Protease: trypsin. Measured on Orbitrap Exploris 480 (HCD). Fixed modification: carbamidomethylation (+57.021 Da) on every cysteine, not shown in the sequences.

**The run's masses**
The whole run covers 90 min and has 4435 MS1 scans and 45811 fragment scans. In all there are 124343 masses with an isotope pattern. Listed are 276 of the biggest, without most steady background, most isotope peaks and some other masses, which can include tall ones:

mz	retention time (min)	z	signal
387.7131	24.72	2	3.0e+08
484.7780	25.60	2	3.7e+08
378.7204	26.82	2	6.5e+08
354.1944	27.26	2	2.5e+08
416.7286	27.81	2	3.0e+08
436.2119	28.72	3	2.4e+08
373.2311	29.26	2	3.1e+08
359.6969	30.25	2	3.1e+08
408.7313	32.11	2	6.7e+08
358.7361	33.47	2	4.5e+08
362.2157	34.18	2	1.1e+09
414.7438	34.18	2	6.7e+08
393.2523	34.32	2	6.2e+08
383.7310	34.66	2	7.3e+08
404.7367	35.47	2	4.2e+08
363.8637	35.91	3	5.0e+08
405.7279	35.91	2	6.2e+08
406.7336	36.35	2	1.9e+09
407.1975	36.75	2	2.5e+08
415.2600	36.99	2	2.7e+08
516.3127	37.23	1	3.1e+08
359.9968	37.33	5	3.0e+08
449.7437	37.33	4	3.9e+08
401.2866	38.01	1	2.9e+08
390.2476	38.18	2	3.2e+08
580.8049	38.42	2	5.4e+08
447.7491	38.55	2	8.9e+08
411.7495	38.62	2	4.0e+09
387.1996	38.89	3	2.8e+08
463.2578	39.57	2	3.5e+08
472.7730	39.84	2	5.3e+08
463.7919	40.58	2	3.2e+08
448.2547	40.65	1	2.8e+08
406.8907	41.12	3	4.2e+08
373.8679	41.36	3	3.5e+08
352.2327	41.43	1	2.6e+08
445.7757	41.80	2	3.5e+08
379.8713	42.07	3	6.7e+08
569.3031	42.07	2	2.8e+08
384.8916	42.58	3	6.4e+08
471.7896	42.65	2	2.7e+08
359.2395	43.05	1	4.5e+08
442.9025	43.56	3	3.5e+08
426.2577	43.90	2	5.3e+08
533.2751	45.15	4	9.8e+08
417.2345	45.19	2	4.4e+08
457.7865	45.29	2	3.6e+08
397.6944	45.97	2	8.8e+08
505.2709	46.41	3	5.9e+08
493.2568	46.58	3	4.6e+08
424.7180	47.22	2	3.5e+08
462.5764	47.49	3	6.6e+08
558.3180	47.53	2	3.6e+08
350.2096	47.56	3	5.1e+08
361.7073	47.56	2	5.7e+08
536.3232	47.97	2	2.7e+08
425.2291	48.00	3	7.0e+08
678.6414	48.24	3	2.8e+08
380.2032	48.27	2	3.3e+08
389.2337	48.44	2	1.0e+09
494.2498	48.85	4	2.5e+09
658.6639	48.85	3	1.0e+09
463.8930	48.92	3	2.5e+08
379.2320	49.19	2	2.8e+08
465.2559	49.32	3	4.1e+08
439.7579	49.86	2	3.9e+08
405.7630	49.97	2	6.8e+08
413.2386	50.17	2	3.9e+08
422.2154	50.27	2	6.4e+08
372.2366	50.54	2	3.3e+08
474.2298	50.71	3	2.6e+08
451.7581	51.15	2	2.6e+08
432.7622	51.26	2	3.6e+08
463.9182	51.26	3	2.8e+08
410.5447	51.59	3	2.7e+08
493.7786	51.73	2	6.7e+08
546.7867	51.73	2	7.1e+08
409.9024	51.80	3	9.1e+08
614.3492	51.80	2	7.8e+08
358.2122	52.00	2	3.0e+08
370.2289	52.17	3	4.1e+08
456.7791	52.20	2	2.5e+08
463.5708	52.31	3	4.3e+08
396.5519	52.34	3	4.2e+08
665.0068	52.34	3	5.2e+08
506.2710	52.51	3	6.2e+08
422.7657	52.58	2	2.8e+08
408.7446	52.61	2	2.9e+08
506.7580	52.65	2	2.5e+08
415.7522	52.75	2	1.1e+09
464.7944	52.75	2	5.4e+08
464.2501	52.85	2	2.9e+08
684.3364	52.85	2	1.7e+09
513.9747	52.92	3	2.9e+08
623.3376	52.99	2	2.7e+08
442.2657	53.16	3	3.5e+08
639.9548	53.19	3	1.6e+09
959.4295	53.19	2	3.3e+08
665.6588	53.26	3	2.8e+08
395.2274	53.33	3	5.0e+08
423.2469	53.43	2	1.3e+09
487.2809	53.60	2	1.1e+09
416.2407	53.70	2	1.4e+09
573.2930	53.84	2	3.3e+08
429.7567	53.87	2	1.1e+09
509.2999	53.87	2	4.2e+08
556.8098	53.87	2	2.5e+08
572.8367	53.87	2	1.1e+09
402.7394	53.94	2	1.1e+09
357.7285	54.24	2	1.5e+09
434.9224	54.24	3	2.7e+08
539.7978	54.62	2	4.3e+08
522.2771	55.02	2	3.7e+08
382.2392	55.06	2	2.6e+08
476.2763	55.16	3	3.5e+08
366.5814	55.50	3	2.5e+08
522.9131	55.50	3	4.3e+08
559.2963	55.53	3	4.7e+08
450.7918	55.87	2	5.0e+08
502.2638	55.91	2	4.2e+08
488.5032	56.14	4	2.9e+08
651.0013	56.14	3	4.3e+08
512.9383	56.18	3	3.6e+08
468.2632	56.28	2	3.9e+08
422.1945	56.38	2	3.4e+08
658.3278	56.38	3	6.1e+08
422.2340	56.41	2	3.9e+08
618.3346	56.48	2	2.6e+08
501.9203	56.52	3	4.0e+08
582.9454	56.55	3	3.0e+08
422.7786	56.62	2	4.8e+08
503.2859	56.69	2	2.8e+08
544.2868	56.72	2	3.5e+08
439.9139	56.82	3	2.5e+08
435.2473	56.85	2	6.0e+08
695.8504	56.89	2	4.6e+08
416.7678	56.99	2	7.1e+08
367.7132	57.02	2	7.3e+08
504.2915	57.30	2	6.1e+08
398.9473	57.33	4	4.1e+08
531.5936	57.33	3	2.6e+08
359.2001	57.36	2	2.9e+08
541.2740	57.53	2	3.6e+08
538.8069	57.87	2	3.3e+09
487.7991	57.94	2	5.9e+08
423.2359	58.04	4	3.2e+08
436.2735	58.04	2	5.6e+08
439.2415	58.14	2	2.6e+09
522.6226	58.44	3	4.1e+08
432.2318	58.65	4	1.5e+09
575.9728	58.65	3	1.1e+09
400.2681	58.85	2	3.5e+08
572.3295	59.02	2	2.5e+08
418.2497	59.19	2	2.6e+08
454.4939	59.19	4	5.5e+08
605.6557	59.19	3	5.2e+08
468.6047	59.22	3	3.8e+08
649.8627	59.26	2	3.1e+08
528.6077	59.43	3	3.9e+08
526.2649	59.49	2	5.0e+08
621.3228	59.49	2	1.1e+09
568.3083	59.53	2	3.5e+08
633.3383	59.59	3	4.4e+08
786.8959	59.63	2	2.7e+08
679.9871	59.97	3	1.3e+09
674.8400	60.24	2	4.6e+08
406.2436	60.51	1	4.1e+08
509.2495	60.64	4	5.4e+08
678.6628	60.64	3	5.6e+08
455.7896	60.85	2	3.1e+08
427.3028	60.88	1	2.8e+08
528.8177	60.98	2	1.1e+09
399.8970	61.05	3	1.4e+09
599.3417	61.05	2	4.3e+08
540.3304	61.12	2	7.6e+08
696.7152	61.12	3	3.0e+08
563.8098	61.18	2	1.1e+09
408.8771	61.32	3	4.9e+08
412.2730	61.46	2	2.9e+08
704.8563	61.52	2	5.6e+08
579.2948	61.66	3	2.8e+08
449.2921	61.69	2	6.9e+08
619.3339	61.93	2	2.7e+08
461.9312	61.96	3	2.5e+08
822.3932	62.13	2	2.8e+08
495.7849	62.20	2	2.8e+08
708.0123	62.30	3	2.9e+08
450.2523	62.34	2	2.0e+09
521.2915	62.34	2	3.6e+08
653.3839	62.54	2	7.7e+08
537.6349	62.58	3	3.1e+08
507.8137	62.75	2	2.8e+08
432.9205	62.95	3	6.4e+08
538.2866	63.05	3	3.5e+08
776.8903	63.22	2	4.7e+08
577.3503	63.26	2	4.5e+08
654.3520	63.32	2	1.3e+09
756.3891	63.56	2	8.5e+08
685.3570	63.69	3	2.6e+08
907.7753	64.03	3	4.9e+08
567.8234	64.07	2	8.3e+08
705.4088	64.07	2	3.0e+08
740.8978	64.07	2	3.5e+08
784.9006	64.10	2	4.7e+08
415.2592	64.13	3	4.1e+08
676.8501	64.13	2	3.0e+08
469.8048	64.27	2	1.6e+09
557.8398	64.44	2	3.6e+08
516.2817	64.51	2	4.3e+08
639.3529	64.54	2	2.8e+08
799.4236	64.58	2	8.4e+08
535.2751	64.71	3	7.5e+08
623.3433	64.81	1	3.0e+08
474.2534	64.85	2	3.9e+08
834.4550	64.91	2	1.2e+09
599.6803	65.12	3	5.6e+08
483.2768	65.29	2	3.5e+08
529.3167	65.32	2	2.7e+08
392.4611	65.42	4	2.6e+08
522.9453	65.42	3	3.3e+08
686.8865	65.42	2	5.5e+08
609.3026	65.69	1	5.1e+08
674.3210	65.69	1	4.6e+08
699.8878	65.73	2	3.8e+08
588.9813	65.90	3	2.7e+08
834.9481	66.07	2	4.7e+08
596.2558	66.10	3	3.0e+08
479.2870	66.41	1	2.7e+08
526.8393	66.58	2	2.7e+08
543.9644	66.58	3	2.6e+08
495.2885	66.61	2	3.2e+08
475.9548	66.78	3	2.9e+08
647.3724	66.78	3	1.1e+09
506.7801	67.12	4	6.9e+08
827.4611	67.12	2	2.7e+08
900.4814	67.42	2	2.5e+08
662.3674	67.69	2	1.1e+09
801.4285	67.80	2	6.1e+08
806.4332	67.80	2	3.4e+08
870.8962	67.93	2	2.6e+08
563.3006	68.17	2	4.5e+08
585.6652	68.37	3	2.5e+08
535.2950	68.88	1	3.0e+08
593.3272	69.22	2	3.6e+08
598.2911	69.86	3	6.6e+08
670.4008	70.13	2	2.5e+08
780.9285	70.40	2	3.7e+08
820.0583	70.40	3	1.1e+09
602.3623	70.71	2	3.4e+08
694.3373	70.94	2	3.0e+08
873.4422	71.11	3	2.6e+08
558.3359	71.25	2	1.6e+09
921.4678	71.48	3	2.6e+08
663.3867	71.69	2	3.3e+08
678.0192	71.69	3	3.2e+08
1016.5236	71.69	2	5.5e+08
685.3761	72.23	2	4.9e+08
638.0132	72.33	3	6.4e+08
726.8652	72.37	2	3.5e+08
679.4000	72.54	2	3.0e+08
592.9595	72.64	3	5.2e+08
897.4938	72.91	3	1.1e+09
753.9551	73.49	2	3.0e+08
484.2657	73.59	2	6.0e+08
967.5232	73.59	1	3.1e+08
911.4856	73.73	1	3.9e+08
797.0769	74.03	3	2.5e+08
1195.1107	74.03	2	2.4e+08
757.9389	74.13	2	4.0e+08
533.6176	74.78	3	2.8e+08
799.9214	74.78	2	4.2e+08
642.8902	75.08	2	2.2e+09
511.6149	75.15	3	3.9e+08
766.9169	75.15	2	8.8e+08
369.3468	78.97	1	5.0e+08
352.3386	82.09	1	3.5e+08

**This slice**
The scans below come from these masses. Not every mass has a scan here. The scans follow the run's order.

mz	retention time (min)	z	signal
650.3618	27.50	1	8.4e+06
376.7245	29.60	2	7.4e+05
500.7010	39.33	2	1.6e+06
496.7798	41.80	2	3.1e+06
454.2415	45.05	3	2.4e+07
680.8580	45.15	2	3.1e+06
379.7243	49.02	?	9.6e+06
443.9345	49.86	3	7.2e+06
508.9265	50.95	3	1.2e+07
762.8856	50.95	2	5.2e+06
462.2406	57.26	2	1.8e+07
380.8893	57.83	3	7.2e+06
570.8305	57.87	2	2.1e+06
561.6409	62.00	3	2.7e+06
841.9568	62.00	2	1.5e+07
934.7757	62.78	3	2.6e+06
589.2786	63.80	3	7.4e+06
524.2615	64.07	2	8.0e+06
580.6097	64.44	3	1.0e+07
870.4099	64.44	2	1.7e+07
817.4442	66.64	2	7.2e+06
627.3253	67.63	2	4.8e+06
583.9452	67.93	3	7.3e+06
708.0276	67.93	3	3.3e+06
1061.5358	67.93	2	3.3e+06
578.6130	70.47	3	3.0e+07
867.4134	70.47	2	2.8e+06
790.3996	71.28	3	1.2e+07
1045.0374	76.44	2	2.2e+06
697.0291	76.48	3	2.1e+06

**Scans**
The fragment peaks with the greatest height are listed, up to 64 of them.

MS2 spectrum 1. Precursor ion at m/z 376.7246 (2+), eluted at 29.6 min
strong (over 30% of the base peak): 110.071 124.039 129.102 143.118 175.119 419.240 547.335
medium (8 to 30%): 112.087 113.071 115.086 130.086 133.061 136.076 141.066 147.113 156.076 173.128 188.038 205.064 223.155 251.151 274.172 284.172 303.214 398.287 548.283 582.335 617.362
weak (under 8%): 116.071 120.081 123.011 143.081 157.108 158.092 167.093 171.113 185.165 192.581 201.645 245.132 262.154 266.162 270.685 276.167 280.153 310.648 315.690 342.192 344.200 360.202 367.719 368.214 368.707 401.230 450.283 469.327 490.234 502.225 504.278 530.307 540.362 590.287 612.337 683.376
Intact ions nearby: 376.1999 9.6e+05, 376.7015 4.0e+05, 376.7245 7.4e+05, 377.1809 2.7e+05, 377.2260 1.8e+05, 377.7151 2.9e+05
Proposed peptides: no confident match

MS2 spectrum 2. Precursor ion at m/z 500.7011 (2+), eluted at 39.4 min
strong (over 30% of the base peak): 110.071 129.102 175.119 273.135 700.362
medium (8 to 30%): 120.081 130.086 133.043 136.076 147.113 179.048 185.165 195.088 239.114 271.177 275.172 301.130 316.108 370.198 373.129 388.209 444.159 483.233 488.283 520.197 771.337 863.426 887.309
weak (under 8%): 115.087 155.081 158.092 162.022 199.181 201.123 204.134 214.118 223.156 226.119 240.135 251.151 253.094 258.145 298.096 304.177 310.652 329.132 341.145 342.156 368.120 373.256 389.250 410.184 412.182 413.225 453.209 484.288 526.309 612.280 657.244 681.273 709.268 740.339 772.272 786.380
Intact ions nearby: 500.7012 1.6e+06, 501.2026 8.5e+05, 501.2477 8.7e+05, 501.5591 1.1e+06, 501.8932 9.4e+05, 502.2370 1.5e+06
Proposed peptides:
  IDDHFGHC (0.98)
Fragment matches: 110.071 -> H immonium, 179.048 -> y1, 520.197 -> y4, 887.309 -> y7, 373.129 -> y3, 316.108 -> y2, 133.043 -> C(cam) immonium, 444.159 -> y7++, 120.081 -> F immonium, 368.120 -> internal-DDH, 329.132 -> y5++, 342.156 -> internal-HFG, 298.096 -> y2-H2O, 201.123 -> a2

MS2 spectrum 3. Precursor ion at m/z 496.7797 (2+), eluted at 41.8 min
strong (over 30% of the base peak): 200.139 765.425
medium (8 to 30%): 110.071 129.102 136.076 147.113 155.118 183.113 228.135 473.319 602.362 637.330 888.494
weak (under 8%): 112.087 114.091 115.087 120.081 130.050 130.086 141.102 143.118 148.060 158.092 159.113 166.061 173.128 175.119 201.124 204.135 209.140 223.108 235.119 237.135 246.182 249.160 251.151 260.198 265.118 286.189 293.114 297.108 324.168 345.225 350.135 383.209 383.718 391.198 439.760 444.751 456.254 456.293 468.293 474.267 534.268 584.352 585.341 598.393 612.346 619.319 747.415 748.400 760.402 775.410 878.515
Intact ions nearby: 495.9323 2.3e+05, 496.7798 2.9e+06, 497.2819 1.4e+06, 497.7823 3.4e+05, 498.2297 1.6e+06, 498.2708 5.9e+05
Proposed peptides:
  NIYEGLRK (0.99)
Fragment matches: 765.425 -> y6, 200.139 -> a2, 602.362 -> y5, 129.102 -> y1-H2O, 136.076 -> Y immonium, 473.319 -> y4, 228.135 -> b2, 147.113 -> y1, 130.086 -> y1-NH3, 748.400 -> y6-NH3, 584.352 -> y5-H2O, 391.198 -> b3, 265.118 -> internal-YE-CO, 878.515 -> y7, 439.760 -> y7++, 747.415 -> y6-H2O, 293.114 -> internal-YE, 585.341 -> y5-NH3, 286.189 -> y2-NH3, 112.087 -> R-NH3 immonium, 350.135 -> internal-YEG, 456.293 -> y4-NH3, 456.254 -> internal-EGLR

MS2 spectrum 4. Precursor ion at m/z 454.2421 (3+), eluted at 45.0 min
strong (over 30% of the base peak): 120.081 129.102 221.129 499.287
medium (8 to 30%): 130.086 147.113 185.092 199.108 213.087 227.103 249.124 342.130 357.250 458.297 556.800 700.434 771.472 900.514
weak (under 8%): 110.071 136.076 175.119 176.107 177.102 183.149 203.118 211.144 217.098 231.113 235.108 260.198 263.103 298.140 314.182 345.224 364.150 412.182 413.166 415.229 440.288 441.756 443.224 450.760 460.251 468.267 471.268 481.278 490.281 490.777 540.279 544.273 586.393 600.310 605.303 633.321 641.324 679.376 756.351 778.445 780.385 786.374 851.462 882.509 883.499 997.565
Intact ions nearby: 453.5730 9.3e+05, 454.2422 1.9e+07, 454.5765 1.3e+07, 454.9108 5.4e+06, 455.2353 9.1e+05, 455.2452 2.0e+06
Proposed peptides:
  TFDPEANKTPIK (0.99)
Fragment matches: 221.129 -> a2, 499.287 -> y9++, 120.081 -> F immonium, 129.102 -> y1-H2O, 147.113 -> y1, 357.250 -> y3, 771.472 -> y7, 130.086 -> y1-NH3, 227.103 -> internal-PE, 900.514 -> y8, 185.092 -> internal-DP-CO, 458.297 -> y4, 199.108 -> internal-TP, 700.434 -> y6, 556.800 -> y10++, 249.124 -> b2, 213.087 -> internal-DP, 342.130 -> internal-DPE, 263.103 -> internal-FD, 997.565 -> y9, 235.108 -> internal-FD-CO, 641.324 -> internal-PEANKT, 490.777 -> y9-NH3++, 183.149 -> internal-PI-CO, 364.150 -> b3, 211.144 -> internal-PI, 260.198 -> y2, 586.393 -> y5, 540.279 -> internal-PEANK, 441.756 -> y8-H2O++, 450.760 -> y8++, 882.509 -> y8-H2O, 490.281 -> y9-H2O++, 413.166 -> internal-DPEA, 415.229 -> internal-ANKT, 231.113 -> b2-H2O, 440.288 -> y4-H2O, 298.140 -> internal-PEA, 412.182 -> internal-PEAN, 443.224 -> internal-EANK, 314.182 -> internal-ANK

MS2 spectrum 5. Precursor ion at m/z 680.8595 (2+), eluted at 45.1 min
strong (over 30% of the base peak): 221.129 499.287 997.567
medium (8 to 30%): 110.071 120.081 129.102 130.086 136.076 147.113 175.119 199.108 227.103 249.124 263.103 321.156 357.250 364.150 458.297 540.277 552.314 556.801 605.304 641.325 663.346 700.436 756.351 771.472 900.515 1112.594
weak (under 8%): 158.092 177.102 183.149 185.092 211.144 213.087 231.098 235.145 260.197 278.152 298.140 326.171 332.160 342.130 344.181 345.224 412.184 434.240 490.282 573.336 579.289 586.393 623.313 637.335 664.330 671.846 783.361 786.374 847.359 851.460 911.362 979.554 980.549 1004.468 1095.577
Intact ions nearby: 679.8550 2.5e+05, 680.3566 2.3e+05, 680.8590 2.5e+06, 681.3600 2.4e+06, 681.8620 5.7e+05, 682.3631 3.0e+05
The same neutral mass as scan 4, at another charge and at about the same time. Shared peaks include scan 4's y4, y5, y6, y7, y8, y9, y9++ and y10++.
Proposed peptides:
  TFDPEANKTPIK (0.99)
Fragment matches: 221.129 -> a2, 499.287 -> y9++, 997.567 -> y9, 249.124 -> b2, 364.150 -> b3, 1112.594 -> y10, 771.472 -> y7, 357.250 -> y3, 147.113 -> y1, 129.102 -> y1-H2O, 641.325 -> internal-PEANKT, 556.801 -> y10++, 900.515 -> y8, 130.086 -> y1-NH3, 458.297 -> y4, 227.103 -> internal-PE, 263.103 -> internal-FD, 700.436 -> y6, 120.081 -> F immonium, 540.277 -> internal-PEANK, 199.108 -> internal-TP, 213.087 -> internal-DP, 342.130 -> internal-DPE, 490.282 -> y9-H2O++, 586.393 -> y5, 185.092 -> internal-DP-CO, 183.149 -> internal-PI-CO, 298.140 -> internal-PEA, 980.549 -> y9-NH3, 1004.468 -> b9, 979.554 -> y9-H2O, 412.184 -> internal-PEAN, 211.144 -> internal-PI, 1095.577 -> y10-NH3, 260.197 -> y2

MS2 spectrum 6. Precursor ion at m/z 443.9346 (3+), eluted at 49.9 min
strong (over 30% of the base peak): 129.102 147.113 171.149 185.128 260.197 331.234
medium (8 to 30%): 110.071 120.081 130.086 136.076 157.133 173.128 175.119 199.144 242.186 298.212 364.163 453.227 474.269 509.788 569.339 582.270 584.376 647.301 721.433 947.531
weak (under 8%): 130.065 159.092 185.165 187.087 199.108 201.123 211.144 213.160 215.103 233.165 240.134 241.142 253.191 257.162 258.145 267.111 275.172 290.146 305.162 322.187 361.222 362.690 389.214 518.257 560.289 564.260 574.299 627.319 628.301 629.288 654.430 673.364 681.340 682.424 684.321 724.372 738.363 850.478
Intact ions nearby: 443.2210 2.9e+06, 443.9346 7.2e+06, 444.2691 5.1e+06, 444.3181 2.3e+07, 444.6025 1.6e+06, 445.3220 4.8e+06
Proposed peptides:
  VVLAPEHPLVQK (0.99)
Fragment matches: 147.113 -> y1, 129.102 -> y1-H2O, 171.149 -> a2, 584.376 -> y5, 474.269 -> y8++, 110.071 -> H immonium, 130.086 -> y1-NH3, 199.144 -> b2, 947.531 -> y8, 721.433 -> y6, 364.163 -> internal-PEH, 509.788 -> y9++, 258.145 -> y2-NH3, 673.364 -> internal-PEHPLV, 574.299 -> internal-PEHPL, 361.222 -> y6++, 275.172 -> y2, 850.478 -> y7, 257.162 -> y2-H2O

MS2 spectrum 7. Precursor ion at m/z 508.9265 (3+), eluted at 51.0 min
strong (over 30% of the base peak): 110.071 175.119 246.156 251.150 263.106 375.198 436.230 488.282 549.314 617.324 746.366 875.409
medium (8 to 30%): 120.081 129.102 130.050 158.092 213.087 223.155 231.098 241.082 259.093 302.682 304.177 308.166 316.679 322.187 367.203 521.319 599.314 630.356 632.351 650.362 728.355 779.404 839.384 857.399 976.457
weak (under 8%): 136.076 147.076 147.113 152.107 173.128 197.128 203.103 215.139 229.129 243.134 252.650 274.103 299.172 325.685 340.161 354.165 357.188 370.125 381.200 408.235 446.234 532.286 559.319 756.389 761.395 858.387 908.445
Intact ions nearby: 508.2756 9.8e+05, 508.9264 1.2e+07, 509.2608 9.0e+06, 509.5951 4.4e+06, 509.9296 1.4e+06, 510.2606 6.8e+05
Proposed peptides:
  HLANLTEEELEAR (0.99)
Fragment matches: 436.230 -> b4, 746.366 -> y6, 488.282 -> y4, 246.156 -> y2, 875.409 -> y7, 549.314 -> b5, 617.324 -> y5, 251.150 -> b2, 110.071 -> H immonium, 375.198 -> y3, 175.119 -> y1, 632.351 -> b6-H2O, 316.679 -> b6-H2O++, 521.319 -> a5, 223.155 -> a2, 857.399 -> y7-H2O, 241.082 -> internal-EE-H2O, 779.404 -> b7, 231.098 -> internal-TE, 259.093 -> internal-EE, 728.355 -> y6-H2O, 322.187 -> b3, 599.314 -> y5-H2O, 213.087 -> internal-TE-H2O, 650.362 -> b6, 158.092 -> y1-NH3, 304.177 -> b3-H2O, 976.457 -> y8, 908.445 -> b8, 197.128 -> internal-LT-H2O, 858.387 -> y7-NH3, 229.129 -> y2-NH3, 325.685 -> b6++, 408.235 -> a4, 357.188 -> y3-H2O, 532.286 -> b5-NH3, 203.103 -> internal-TE-CO, 215.139 -> internal-LT, 243.134 -> internal-EL, 761.395 -> b7-H2O, 381.200 -> b7-H2O++, 299.172 -> internal-LAN

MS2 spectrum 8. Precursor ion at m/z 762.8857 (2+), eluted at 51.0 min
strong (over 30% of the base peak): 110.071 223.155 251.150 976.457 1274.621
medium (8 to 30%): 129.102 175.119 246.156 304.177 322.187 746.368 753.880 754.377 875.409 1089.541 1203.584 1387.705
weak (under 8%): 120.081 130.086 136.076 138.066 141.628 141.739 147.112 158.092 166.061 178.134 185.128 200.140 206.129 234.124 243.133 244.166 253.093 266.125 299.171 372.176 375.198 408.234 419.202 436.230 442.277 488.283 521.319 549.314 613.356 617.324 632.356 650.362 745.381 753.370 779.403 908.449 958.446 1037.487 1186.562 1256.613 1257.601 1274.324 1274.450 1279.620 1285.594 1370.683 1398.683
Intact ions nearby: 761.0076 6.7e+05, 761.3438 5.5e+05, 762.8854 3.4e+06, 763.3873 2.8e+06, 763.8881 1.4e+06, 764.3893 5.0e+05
The same neutral mass as scan 7, in a different charge state and at about the same time. The peaks in common include that scan's y1, y2, y3, y4, y5, y6, y7 and y8.
Proposed peptides:
  HLANLTEEELEAR (0.99)
Fragment matches: 1274.621 -> y11, 251.150 -> b2, 110.071 -> H immonium, 223.155 -> a2, 976.457 -> y8, 1203.584 -> y10, 1387.705 -> y12, 304.177 -> b3-H2O, 246.156 -> y2, 1089.541 -> y9, 175.119 -> y1, 875.409 -> y7, 322.187 -> b3, 754.377 -> p-NH3++, 746.368 -> y6, 753.880 -> p-H2O++, 436.230 -> b4, 549.314 -> b5, 617.324 -> y5, 1257.601 -> y11-NH3, 488.283 -> y4, 521.319 -> a5, 299.171 -> internal-LAN, 1186.562 -> y10-NH3, 1256.613 -> y11-H2O, 1037.487 -> b9, 419.202 -> b4-NH3, 372.176 -> internal-EEL, 1279.620 -> b11, 375.198 -> y3, 958.446 -> y8-H2O, 158.092 -> y1-NH3, 632.356 -> b6-H2O, 408.234 -> a4, 908.449 -> b8, 650.362 -> b6, 185.128 -> internal-LA, 779.403 -> b7, 1370.683 -> y12-NH3, 243.133 -> internal-EL

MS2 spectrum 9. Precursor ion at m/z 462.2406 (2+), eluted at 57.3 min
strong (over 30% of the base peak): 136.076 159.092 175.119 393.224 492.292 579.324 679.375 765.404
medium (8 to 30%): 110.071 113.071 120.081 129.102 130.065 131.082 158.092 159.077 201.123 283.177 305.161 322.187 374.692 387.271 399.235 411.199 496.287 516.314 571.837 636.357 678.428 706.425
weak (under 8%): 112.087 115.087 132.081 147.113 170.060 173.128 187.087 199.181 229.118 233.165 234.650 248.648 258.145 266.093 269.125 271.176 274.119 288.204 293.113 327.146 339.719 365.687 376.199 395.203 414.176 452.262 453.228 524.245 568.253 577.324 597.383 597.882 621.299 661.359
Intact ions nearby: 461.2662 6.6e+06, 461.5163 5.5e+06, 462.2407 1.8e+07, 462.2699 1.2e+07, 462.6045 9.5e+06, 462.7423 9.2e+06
Proposed peptides:
  GTWSVAFR (0.98)
Fragment matches: 579.324 -> y5, 159.092 -> W immonium, 175.119 -> y1, 765.404 -> y6, 492.292 -> y4, 393.224 -> y3, 120.081 -> F immonium, 131.082 -> a2, 374.692 -> y6-NH3++, 159.077 -> b2, 305.161 -> y2-NH3, 158.092 -> y1-NH3, 322.187 -> y2, 376.199 -> y3-NH3, 112.087 -> R-NH3 immonium, 327.146 -> b3-H2O, 258.145 -> internal-SVA, 414.176 -> b4-H2O, 274.119 -> internal-WS

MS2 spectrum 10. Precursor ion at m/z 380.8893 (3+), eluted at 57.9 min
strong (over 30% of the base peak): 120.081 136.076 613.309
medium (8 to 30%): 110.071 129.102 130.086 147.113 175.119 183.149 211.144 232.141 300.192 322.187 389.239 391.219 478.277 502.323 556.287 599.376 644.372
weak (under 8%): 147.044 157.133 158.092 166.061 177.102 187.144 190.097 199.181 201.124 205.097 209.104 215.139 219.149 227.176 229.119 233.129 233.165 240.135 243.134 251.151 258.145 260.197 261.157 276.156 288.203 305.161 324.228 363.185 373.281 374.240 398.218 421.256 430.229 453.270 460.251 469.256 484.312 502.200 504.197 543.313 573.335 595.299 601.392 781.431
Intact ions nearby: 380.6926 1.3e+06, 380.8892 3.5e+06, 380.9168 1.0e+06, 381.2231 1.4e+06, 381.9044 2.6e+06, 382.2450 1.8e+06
Proposed peptides:
  VFIHALLDGR (0.85)
  none of these (0.15)
Fragment matches: 120.081 -> F immonium, 322.187 -> internal-IHA, 175.119 -> y1, 110.071 -> H immonium, 644.372 -> y6, 232.141 -> y2, 391.219 -> y7++, 573.335 -> y5, 158.092 -> y1-NH3, 469.256 -> internal-FIHA, 781.431 -> y7, 398.218 -> internal-FIH, 219.149 -> a2, 460.251 -> y4

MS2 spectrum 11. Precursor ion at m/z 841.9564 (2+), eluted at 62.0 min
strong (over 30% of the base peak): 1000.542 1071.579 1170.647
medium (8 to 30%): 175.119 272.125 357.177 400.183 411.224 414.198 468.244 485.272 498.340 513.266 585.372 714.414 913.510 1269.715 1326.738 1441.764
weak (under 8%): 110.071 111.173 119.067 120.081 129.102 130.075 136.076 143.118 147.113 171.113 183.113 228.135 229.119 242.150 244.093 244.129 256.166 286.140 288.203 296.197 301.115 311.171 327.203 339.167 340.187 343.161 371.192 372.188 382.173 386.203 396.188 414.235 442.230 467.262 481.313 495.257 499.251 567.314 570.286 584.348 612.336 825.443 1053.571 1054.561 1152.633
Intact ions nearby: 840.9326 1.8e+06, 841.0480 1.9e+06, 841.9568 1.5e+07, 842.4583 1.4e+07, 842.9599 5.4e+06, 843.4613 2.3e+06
Proposed peptides:
  AGIDGVVASAQESPILR (0.99)
Fragment matches: 1170.647 -> y11, 1071.579 -> y10, 1000.542 -> y9, 913.510 -> y8, 485.272 -> a6, 585.372 -> y5, 1326.738 -> y13, 513.266 -> b6, 498.340 -> y4, 272.125 -> internal-DGV, 357.177 -> b4, 714.414 -> y6, 175.119 -> y1, 1441.764 -> y14, 1269.715 -> y12, 414.198 -> b5, 286.140 -> internal-GID, 242.150 -> b3, 343.161 -> internal-GIDG, 495.257 -> b6-H2O, 229.119 -> internal-ID, 371.192 -> internal-DGVV, 386.203 -> a5, 612.336 -> b7, 171.113 -> internal-GI, 288.203 -> y2, 396.188 -> b5-H2O, 481.313 -> y4-NH3, 1152.633 -> y11-H2O, 256.166 -> internal-GVV, 339.167 -> b4-H2O, 143.118 -> internal-GI-CO, 1054.561 -> y10-NH3, 327.203 -> internal-GVVA, 825.443 -> y7-NH3, 1053.571 -> y10-H2O

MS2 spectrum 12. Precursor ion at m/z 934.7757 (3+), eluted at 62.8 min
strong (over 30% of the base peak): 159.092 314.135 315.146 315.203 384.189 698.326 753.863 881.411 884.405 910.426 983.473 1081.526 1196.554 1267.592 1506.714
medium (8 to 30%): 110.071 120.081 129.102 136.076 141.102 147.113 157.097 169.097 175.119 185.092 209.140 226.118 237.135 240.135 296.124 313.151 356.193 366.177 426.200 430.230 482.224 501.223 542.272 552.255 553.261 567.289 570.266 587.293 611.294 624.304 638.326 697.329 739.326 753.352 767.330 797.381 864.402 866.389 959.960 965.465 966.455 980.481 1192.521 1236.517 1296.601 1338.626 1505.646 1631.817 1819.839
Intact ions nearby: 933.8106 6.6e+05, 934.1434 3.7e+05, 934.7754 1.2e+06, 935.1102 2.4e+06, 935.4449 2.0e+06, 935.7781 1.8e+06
Proposed peptides:
  SPAGAWQWVPTDPAAADTVQDAHDPAK (0.99)
Fragment matches: 983.473 -> b9, 314.135 -> internal-PTD, 315.203 -> y3, 910.426 -> y18++, 753.863 -> y15++, 1267.592 -> y12, 698.326 -> b7, 1196.554 -> y11, 1506.714 -> y15, 884.405 -> b8, 315.146 -> internal-WQ, 881.411 -> y8, 384.189 -> b5, 159.092 -> W immonium, 1081.526 -> y10, 1338.626 -> y13, 482.224 -> internal-PTDPA, 638.326 -> y6, 147.113 -> y1, 980.481 -> y9, 570.266 -> b6, 753.352 -> y7, 110.071 -> H immonium, 169.097 -> internal-PA, 296.124 -> internal-PTD-H2O, 553.261 -> internal-PTDPAA, 129.102 -> y1-H2O, 240.135 -> internal-PAA, 1296.601 -> b12, 430.230 -> y4, 426.200 -> internal-PAAAD, 356.193 -> a5, 966.455 -> b9-NH3, 959.960 -> y19++, 1819.839 -> y18, 542.272 -> a6, 965.465 -> b9-H2O, 185.092 -> b2, 366.177 -> b5-H2O, 567.289 -> y5, 611.294 -> internal-PAGAWQ, 313.151 -> b4, 157.097 -> a2, 501.223 -> internal-WQW, 866.389 -> b8-H2O, 226.118 -> internal-PAG, 552.255 -> b6-H2O, 141.102 -> internal-PA-CO

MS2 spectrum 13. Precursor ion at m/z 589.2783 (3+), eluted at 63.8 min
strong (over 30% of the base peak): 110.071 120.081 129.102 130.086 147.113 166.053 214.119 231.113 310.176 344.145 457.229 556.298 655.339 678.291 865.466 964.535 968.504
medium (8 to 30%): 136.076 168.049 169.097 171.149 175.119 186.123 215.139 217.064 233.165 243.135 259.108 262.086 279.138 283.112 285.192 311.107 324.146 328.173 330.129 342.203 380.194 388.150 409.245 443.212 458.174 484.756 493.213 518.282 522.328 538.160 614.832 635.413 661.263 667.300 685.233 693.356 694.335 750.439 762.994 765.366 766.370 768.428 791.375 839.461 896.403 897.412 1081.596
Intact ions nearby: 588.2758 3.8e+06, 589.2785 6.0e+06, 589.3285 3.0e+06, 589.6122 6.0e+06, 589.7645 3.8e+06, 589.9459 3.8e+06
Proposed peptides:
  M(ox)NM(ox)EFIEAIHELEK (0.50)
  M(ox)NM(ox)EFIEALHELEK (0.50)
These differ only by I and L, which have the same mass.
Fragment matches, assuming the first: 129.102 -> y1-H2O, 120.081 -> F immonium, 147.113 -> y1, 655.339 -> y5, 110.071 -> H immonium, 968.504 -> y8, 130.086 -> y1-NH3, 839.461 -> y7, 768.428 -> y6, 518.282 -> y4, 328.173 -> y5++, 685.233 -> b5, 262.086 -> b2, 1081.596 -> y9, 538.160 -> b4, 484.756 -> y8++, 380.194 -> internal-IHE, 614.832 -> y10++

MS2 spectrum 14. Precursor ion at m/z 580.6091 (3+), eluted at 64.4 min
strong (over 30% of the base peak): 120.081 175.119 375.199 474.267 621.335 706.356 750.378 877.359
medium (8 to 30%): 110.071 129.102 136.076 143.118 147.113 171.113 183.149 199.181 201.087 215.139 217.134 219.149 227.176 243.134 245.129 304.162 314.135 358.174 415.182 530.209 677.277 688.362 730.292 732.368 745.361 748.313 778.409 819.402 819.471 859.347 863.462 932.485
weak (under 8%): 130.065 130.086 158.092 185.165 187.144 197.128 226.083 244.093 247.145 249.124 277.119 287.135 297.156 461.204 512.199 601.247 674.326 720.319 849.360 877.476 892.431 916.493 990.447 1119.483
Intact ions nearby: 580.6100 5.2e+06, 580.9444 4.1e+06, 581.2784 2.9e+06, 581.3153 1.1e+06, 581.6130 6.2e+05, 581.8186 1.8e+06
Proposed peptides:
  FPTDTDAELEFVAER (0.98)
Fragment matches: 120.081 -> F immonium, 621.335 -> y5, 375.199 -> y3, 474.267 -> y4, 750.378 -> y6, 175.119 -> y1, 877.359 -> b8, 143.118 -> internal-VA-CO, 677.277 -> b6, 530.209 -> internal-PTDTD, 748.313 -> b7, 863.462 -> y7, 732.368 -> y6-H2O, 243.134 -> internal-EL, 217.134 -> a2, 219.149 -> internal-FV-CO, 215.139 -> internal-EL-CO, 304.162 -> y2, 358.174 -> y3-NH3, 415.182 -> internal-PTDT, 171.113 -> internal-VA, 201.087 -> internal-AE, 314.135 -> internal-PTD, 245.129 -> b2, 859.347 -> b8-H2O, 601.247 -> internal-PTDTDA, 990.447 -> b9, 461.204 -> b4, 849.360 -> a8, 720.319 -> a7, 158.092 -> y1-NH3, 1119.483 -> b10, 287.135 -> y2-NH3, 249.124 -> internal-EF-CO, 277.119 -> internal-EF, 247.145 -> internal-FV

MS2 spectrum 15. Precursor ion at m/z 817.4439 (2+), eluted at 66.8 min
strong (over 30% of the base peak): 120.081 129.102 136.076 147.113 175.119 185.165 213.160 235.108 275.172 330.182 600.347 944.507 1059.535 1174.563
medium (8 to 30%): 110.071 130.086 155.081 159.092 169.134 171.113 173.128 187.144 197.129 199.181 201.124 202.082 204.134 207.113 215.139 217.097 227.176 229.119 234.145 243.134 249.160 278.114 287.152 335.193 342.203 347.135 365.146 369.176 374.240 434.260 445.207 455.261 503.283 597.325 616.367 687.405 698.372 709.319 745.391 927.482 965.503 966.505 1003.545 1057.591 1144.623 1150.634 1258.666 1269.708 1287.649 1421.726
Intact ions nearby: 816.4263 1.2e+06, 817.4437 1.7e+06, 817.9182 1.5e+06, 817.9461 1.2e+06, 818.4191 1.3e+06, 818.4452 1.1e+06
Proposed peptides:
  VLYNSIQEAIEVAGK (0.99)
Fragment matches: 136.076 -> Y immonium, 185.165 -> a2, 129.102 -> y1-H2O, 213.160 -> b2, 944.507 -> y9, 147.113 -> y1, 275.172 -> y3, 503.283 -> y5, 1144.623 -> y11, 1258.666 -> y12, 204.134 -> y2, 687.405 -> y7, 1057.591 -> y10, 927.482 -> y9-NH3, 374.240 -> y4, 130.086 -> y1-NH3, 1421.726 -> y13, 616.367 -> y6, 342.203 -> internal-IEV, 347.135 -> internal-YNS-H2O, 365.146 -> internal-YNS
Likely interfering peptide: FSILDPTYTYTVSK [z=2] - 234.145 -> y2, 235.108 -> b2, 434.260 -> y4, 597.325 -> y5, 698.372 -> y6, 1059.535 -> y9, 1174.563 -> y10, 1287.649 -> y11

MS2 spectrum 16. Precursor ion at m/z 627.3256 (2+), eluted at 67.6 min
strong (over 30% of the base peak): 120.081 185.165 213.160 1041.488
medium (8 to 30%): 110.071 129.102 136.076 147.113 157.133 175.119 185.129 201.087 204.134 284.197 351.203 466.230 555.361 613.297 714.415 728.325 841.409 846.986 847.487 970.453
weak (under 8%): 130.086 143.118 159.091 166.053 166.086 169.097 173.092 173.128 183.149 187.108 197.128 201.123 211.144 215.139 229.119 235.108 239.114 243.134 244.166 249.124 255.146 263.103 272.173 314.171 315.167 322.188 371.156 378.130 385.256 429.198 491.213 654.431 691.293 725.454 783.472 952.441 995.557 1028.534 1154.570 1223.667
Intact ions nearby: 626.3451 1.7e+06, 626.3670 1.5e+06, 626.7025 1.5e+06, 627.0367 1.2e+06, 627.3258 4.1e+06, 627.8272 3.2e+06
Proposed peptides:
  VIAELDFDFGK (0.99)
Fragment matches: 185.165 -> a2, 1041.488 -> y9, 213.160 -> b2, 120.081 -> F immonium, 351.203 -> y3, 129.102 -> y1-H2O, 157.133 -> internal-IA-CO, 613.297 -> y5, 841.409 -> y7, 728.325 -> y6, 201.087 -> internal-AE, 466.230 -> y4, 204.134 -> y2, 970.453 -> y8, 147.113 -> y1, 185.129 -> internal-IA, 284.197 -> b3, 314.171 -> internal-IAE, 215.139 -> internal-EL-CO, 491.213 -> internal-LDFD, 201.123 -> internal-LD-CO, 378.130 -> internal-DFD, 173.092 -> internal-AE-CO, 429.198 -> internal-AELD, 130.086 -> y1-NH3, 243.134 -> internal-EL, 229.119 -> internal-LD, 263.103 -> internal-DF, 235.108 -> internal-DF-CO, 1154.570 -> y10, 187.108 -> y2-NH3, 952.441 -> y8-H2O

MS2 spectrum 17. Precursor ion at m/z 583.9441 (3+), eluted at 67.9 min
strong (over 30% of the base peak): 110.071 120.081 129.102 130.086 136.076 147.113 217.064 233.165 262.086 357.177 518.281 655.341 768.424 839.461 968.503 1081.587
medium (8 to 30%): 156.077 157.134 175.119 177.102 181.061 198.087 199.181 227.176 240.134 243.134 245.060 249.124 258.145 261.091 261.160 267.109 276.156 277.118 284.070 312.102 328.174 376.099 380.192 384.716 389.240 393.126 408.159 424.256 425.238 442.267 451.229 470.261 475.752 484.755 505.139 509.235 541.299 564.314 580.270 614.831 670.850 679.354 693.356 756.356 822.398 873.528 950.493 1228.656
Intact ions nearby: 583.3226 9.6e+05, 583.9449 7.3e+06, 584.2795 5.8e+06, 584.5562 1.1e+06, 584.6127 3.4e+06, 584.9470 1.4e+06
Proposed peptides:
  M(ox)NMEFIEAIHELEK (0.50)
  M(ox)NMEFIEALHELEK (0.50)
These differ only by I and L, which have the same mass.
Fragment matches, assuming the first: 120.081 -> F immonium, 968.503 -> y8, 655.341 -> y5, 129.102 -> y1-H2O, 839.461 -> y7, 110.071 -> H immonium, 147.113 -> y1, 262.086 -> b2, 768.424 -> y6, 233.165 -> internal-FI-CO, 130.086 -> y1-NH3, 518.281 -> y4, 1081.587 -> y9, 328.174 -> y5++, 261.091 -> internal-ME, 249.124 -> internal-EF-CO, 614.831 -> y10++, 393.126 -> b3, 950.493 -> y8-H2O, 509.235 -> internal-HELE, 245.060 -> b2-NH3, 380.192 -> internal-IHE, 277.118 -> internal-EF, 389.240 -> y3, 243.134 -> internal-IE, 541.299 -> y9++, 451.229 -> internal-EAIH, 198.087 -> b2-CH4SO, 1228.656 -> y10, 267.109 -> internal-HE, 475.752 -> y8-H2O++, 679.354 -> y11++, 258.145 -> y2-H2O, 408.159 -> internal-MEF, 261.160 -> internal-FI, 484.755 -> y8++, 384.716 -> y6++, 276.156 -> y2, 376.099 -> b3-NH3, 505.139 -> b4-NH3

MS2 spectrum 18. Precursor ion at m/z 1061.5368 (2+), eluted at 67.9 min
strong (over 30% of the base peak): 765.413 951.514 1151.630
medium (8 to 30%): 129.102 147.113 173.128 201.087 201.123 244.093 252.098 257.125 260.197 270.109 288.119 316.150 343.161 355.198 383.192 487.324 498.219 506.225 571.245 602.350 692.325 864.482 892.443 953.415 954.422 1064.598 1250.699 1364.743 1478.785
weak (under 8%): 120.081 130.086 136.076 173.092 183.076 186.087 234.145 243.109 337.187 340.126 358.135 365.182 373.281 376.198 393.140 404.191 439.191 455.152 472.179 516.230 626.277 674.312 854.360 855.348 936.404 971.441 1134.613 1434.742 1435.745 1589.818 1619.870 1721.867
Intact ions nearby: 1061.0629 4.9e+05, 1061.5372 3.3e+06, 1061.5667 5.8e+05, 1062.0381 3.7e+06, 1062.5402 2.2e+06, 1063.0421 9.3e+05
Proposed peptides:
  EASLDQNNVSLSVYDNLIK (0.99)
Fragment matches: 1151.630 -> y10, 951.514 -> y8, 765.413 -> y6, 487.324 -> y4, 1064.598 -> y9, 1250.699 -> y11, 270.109 -> b3-H2O, 288.119 -> b3, 602.350 -> y5, 1364.743 -> y12, 864.482 -> y7, 1478.785 -> y13, 316.150 -> internal-SLD, 147.113 -> y1, 498.219 -> b5-H2O, 383.192 -> b4-H2O, 201.123 -> internal-SL, 260.197 -> y2, 201.087 -> b2, 244.093 -> internal-DQ, 173.128 -> internal-SL-CO, 954.422 -> b9-NH3, 506.225 -> internal-YDNL, 129.102 -> y1-H2O, 343.161 -> internal-DNL, 1721.867 -> y15, 855.348 -> b8-NH3, 971.441 -> b9, 516.230 -> b5, 393.140 -> internal-YDN, 136.076 -> Y immonium, 183.076 -> b2-H2O, 1589.818 -> y14-NH3, 626.277 -> b6-H2O, 130.086 -> y1-NH3, 854.360 -> b8-H2O, 173.092 -> a2, 472.179 -> internal-DQNN, 358.135 -> internal-DQN, 373.281 -> y3, 1134.613 -> y10-NH3, 243.109 -> internal-QN

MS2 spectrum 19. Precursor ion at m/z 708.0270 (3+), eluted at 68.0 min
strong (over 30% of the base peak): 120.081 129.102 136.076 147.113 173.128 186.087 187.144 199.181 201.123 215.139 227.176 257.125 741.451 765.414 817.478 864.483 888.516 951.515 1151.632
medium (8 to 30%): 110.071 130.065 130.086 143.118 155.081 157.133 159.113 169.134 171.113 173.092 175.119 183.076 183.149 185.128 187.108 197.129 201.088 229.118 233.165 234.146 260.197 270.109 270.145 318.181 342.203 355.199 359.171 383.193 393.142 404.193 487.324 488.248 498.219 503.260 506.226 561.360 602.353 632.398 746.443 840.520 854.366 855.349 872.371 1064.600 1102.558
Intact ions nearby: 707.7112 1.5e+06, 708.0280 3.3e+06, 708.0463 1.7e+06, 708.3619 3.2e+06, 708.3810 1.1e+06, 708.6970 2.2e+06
Same neutral mass as scan 18, at another charge and at about the same time. Shared peaks include scan 18's y2, y4, y5, y6, y7, y8, y9 and y10.
Proposed peptides:
  EASLDQNNVSLSVYDNLIK (0.99)
Fragment matches: 765.414 -> y6, 951.515 -> y8, 136.076 -> Y immonium, 1151.632 -> y10, 129.102 -> y1-H2O, 147.113 -> y1, 864.483 -> y7, 187.144 -> y3++, 173.092 -> a2, 130.086 -> y1-NH3, 1064.600 -> y9, 602.353 -> y5, 872.371 -> b8, 487.324 -> y4, 393.142 -> internal-YDN, 506.226 -> internal-YDNL, 270.109 -> b3-H2O, 383.193 -> b4-H2O, 260.197 -> y2, 183.076 -> b2-H2O, 854.366 -> b8-H2O, 201.088 -> b2, 855.349 -> b8-NH3, 498.219 -> b5-H2O

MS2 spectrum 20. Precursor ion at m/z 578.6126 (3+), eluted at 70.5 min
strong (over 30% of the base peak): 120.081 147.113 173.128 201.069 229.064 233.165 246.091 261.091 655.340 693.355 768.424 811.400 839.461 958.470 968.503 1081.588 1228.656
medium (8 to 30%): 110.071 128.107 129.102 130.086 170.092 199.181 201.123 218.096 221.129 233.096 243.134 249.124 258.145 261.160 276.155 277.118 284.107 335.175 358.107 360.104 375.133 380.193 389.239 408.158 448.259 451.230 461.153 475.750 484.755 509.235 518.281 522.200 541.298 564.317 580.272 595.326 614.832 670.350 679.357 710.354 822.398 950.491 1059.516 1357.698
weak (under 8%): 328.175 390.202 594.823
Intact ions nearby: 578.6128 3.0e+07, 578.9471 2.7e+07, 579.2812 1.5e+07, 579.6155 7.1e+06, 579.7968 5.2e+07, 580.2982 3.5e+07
Proposed peptides:
  MNMEFIEAIHELEK (0.50)
  MNMEFIEALHELEK (0.50)
These differ only by I and L, which have the same mass.
Fragment matches, assuming the first: 246.091 -> b2, 968.503 -> y8, 120.081 -> F immonium, 655.340 -> y5, 839.461 -> y7, 233.165 -> internal-FI-CO, 261.091 -> internal-ME, 229.064 -> b2-NH3, 1081.588 -> y9, 147.113 -> y1, 1228.656 -> y10, 768.424 -> y6, 218.096 -> a2, 249.124 -> internal-EF-CO, 375.133 -> internal-NME, 614.832 -> y10++, 408.158 -> internal-MEF, 518.281 -> y4, 950.491 -> y8-H2O, 130.086 -> y1-NH3, 129.102 -> y1-H2O, 233.096 -> internal-ME-CO, 277.118 -> internal-EF, 451.230 -> internal-EAIH, 541.298 -> y9++, 261.160 -> internal-FI, 110.071 -> H immonium, 475.750 -> y8-H2O++, 360.104 -> b3-NH3, 1357.698 -> y11, 380.193 -> internal-IHE, 522.200 -> internal-NMEF, 389.239 -> y3, 670.350 -> y11-H2O++, 276.155 -> y2, 258.145 -> y2-H2O, 243.134 -> internal-IE, 484.755 -> y8++, 679.357 -> y11++, 509.235 -> internal-HELE, 390.202 -> internal-EFI, 328.175 -> y5++

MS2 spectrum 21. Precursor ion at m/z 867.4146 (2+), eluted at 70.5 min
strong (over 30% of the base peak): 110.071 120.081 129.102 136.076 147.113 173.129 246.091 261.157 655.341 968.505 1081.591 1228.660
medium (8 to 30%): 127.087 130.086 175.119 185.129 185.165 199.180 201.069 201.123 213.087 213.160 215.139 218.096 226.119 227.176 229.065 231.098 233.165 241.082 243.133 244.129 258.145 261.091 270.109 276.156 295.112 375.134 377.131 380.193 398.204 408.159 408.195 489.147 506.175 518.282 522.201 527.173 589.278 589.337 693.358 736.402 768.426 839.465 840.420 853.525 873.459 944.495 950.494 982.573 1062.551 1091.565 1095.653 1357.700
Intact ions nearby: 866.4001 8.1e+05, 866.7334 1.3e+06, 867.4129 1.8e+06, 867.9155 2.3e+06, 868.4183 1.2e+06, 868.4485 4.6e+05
Proposed peptides:
  MNMEFIEAIHELEK (0.50)
  MNMEFIEALHELEK (0.50)
These differ only by I and L, which have the same mass.
Fragment matches, assuming the first: 246.091 -> b2, 120.081 -> F immonium, 129.102 -> y1-H2O, 968.505 -> y8, 1228.660 -> y10, 110.071 -> H immonium, 147.113 -> y1, 1081.591 -> y9, 655.341 -> y5, 130.086 -> y1-NH3, 839.465 -> y7, 377.131 -> b3, 261.091 -> internal-ME, 1357.700 -> y11, 375.134 -> internal-NME, 506.175 -> b4, 768.426 -> y6, 229.065 -> b2-NH3, 518.282 -> y4, 258.145 -> y2-H2O, 218.096 -> a2, 215.139 -> internal-IE-CO, 185.129 -> internal-AI, 276.156 -> y2, 408.159 -> internal-MEF, 489.147 -> b4-NH3, 950.494 -> y8-H2O, 380.193 -> internal-IHE, 243.133 -> internal-IE, 522.201 -> internal-NMEF

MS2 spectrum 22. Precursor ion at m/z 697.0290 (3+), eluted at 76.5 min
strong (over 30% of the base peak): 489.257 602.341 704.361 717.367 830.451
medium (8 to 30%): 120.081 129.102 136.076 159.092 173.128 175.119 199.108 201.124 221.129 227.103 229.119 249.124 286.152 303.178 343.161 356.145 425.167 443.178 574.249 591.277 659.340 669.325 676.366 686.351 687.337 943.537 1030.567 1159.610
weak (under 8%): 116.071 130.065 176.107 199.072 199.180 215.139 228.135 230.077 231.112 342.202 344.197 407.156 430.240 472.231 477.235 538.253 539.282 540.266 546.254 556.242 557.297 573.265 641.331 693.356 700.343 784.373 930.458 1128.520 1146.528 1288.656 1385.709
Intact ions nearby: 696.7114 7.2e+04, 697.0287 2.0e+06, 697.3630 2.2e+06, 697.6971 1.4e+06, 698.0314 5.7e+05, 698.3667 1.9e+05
Proposed peptides:
  FTLDNLPEESIIDLWQR (0.90)
Fragment matches: 830.451 -> y6, 717.367 -> y5, 602.341 -> y4, 489.257 -> y3, 704.361 -> b6, 120.081 -> F immonium, 175.119 -> y1, 227.103 -> internal-PE, 356.145 -> internal-PEE, 1030.567 -> y8, 159.092 -> W immonium, 687.337 -> b6-NH3, 943.537 -> y7, 686.351 -> b6-H2O, 221.129 -> a2, 303.178 -> y2, 343.161 -> internal-LDN, 201.124 -> internal-SI, 443.178 -> internal-PEES, 249.124 -> b2, 173.128 -> internal-SI-CO, 229.119 -> internal-LD, 574.249 -> b5-NH3, 676.366 -> a6, 286.152 -> y2-NH3, 1159.610 -> y9, 591.277 -> b5, 199.108 -> internal-PE-CO, 1128.520 -> b10-H2O, 1385.709 -> y11, 1146.528 -> b10, 472.231 -> y3-NH3, 344.197 -> b3-H2O, 230.077 -> internal-DN, 477.235 -> b4, 215.139 -> internal-TL, 573.265 -> b5-H2O, 700.343 -> y5-NH3, 930.458 -> b8, 1288.656 -> y10, 342.202 -> internal-IID, 231.112 -> b2-H2O, 693.356 -> y11++, 228.135 -> internal-NL

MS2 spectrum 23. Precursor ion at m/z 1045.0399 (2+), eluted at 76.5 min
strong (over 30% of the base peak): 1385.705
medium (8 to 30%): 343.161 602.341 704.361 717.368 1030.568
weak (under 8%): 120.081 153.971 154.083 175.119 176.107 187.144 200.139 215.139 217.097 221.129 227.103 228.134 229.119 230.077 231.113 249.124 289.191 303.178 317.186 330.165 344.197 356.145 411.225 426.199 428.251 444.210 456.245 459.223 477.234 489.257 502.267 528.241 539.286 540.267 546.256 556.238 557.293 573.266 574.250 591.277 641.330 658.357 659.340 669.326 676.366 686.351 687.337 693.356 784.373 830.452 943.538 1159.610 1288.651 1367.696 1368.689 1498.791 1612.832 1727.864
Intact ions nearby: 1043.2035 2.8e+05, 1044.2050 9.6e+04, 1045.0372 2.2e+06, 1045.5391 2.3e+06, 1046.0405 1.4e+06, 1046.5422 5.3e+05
Same neutral mass as scan 22, at another charge and at about the same time. The peaks in common include scan 22's y5, y6, y7, y8, y9, y10, y11 and y11++.
Proposed peptides:
  FTLDNLPEESIIDLWQR (0.90)
Fragment matches: 1385.705 -> y11, 602.341 -> y4, 343.161 -> internal-LDN, 1030.568 -> y8, 704.361 -> b6, 717.368 -> y5, 830.452 -> y6, 489.257 -> y3, 574.250 -> b5-NH3, 249.124 -> b2, 1159.610 -> y9, 120.081 -> F immonium, 591.277 -> b5, 477.234 -> b4, 231.113 -> b2-H2O, 1498.791 -> y12, 230.077 -> internal-DN, 344.197 -> b3-H2O, 221.129 -> a2, 175.119 -> y1, 687.337 -> b6-NH3, 686.351 -> b6-H2O, 573.266 -> b5-H2O, 1288.651 -> y10, 303.178 -> y2, 943.538 -> y7, 1368.689 -> y11-NH3, 356.145 -> internal-PEE, 1367.696 -> y11-H2O, 676.366 -> a6, 1612.832 -> y13, 444.210 -> internal-TLDN, 330.165 -> internal-TLD, 456.245 -> internal-LDNL, 227.103 -> internal-PE, 1727.864 -> y14, 693.356 -> y11++, 459.223 -> b4-H2O, 229.119 -> internal-LD, 200.139 -> internal-NL-CO, 228.134 -> internal-NL, 215.139 -> internal-TL, 187.144 -> internal-TL-CO

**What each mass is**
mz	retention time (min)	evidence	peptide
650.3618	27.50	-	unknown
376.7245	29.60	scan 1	unknown
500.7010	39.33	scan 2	IDDHFGHC
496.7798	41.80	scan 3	NIYEGLRK
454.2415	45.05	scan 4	TFDPEANKTPIK
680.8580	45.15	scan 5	TFDPEANKTPIK
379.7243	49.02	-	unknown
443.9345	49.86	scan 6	VVLAPEHPLVQK
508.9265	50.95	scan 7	HLANLTEEELEAR
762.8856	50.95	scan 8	HLANLTEEELEAR
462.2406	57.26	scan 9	GTWSVAFR
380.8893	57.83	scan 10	VFIHALLDGR
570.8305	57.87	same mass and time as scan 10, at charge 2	VFIHALLDGR
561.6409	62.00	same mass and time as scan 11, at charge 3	AGIDGVVASAQESPILR
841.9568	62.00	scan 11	AGIDGVVASAQESPILR
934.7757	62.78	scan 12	SPAGAWQWVPTDPAAADTVQDAHDPAK
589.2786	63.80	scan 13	M(ox)NM(ox)EFIEAIHELEK (I or L uncertain)
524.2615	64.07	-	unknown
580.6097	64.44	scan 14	FPTDTDAELEFVAER
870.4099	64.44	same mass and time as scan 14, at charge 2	FPTDTDAELEFVAER
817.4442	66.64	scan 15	VLYNSIQEAIEVAGK
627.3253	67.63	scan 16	VIAELDFDFGK
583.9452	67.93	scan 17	M(ox)NMEFIEAIHELEK (I or L uncertain)
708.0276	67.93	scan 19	EASLDQNNVSLSVYDNLIK
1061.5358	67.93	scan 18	EASLDQNNVSLSVYDNLIK
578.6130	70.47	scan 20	MNMEFIEAIHELEK (I or L uncertain)
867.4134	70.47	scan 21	MNMEFIEAIHELEK (I or L uncertain)
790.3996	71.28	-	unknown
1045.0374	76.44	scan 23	FTLDNLPEESIIDLWQR
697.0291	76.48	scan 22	FTLDNLPEESIIDLWQR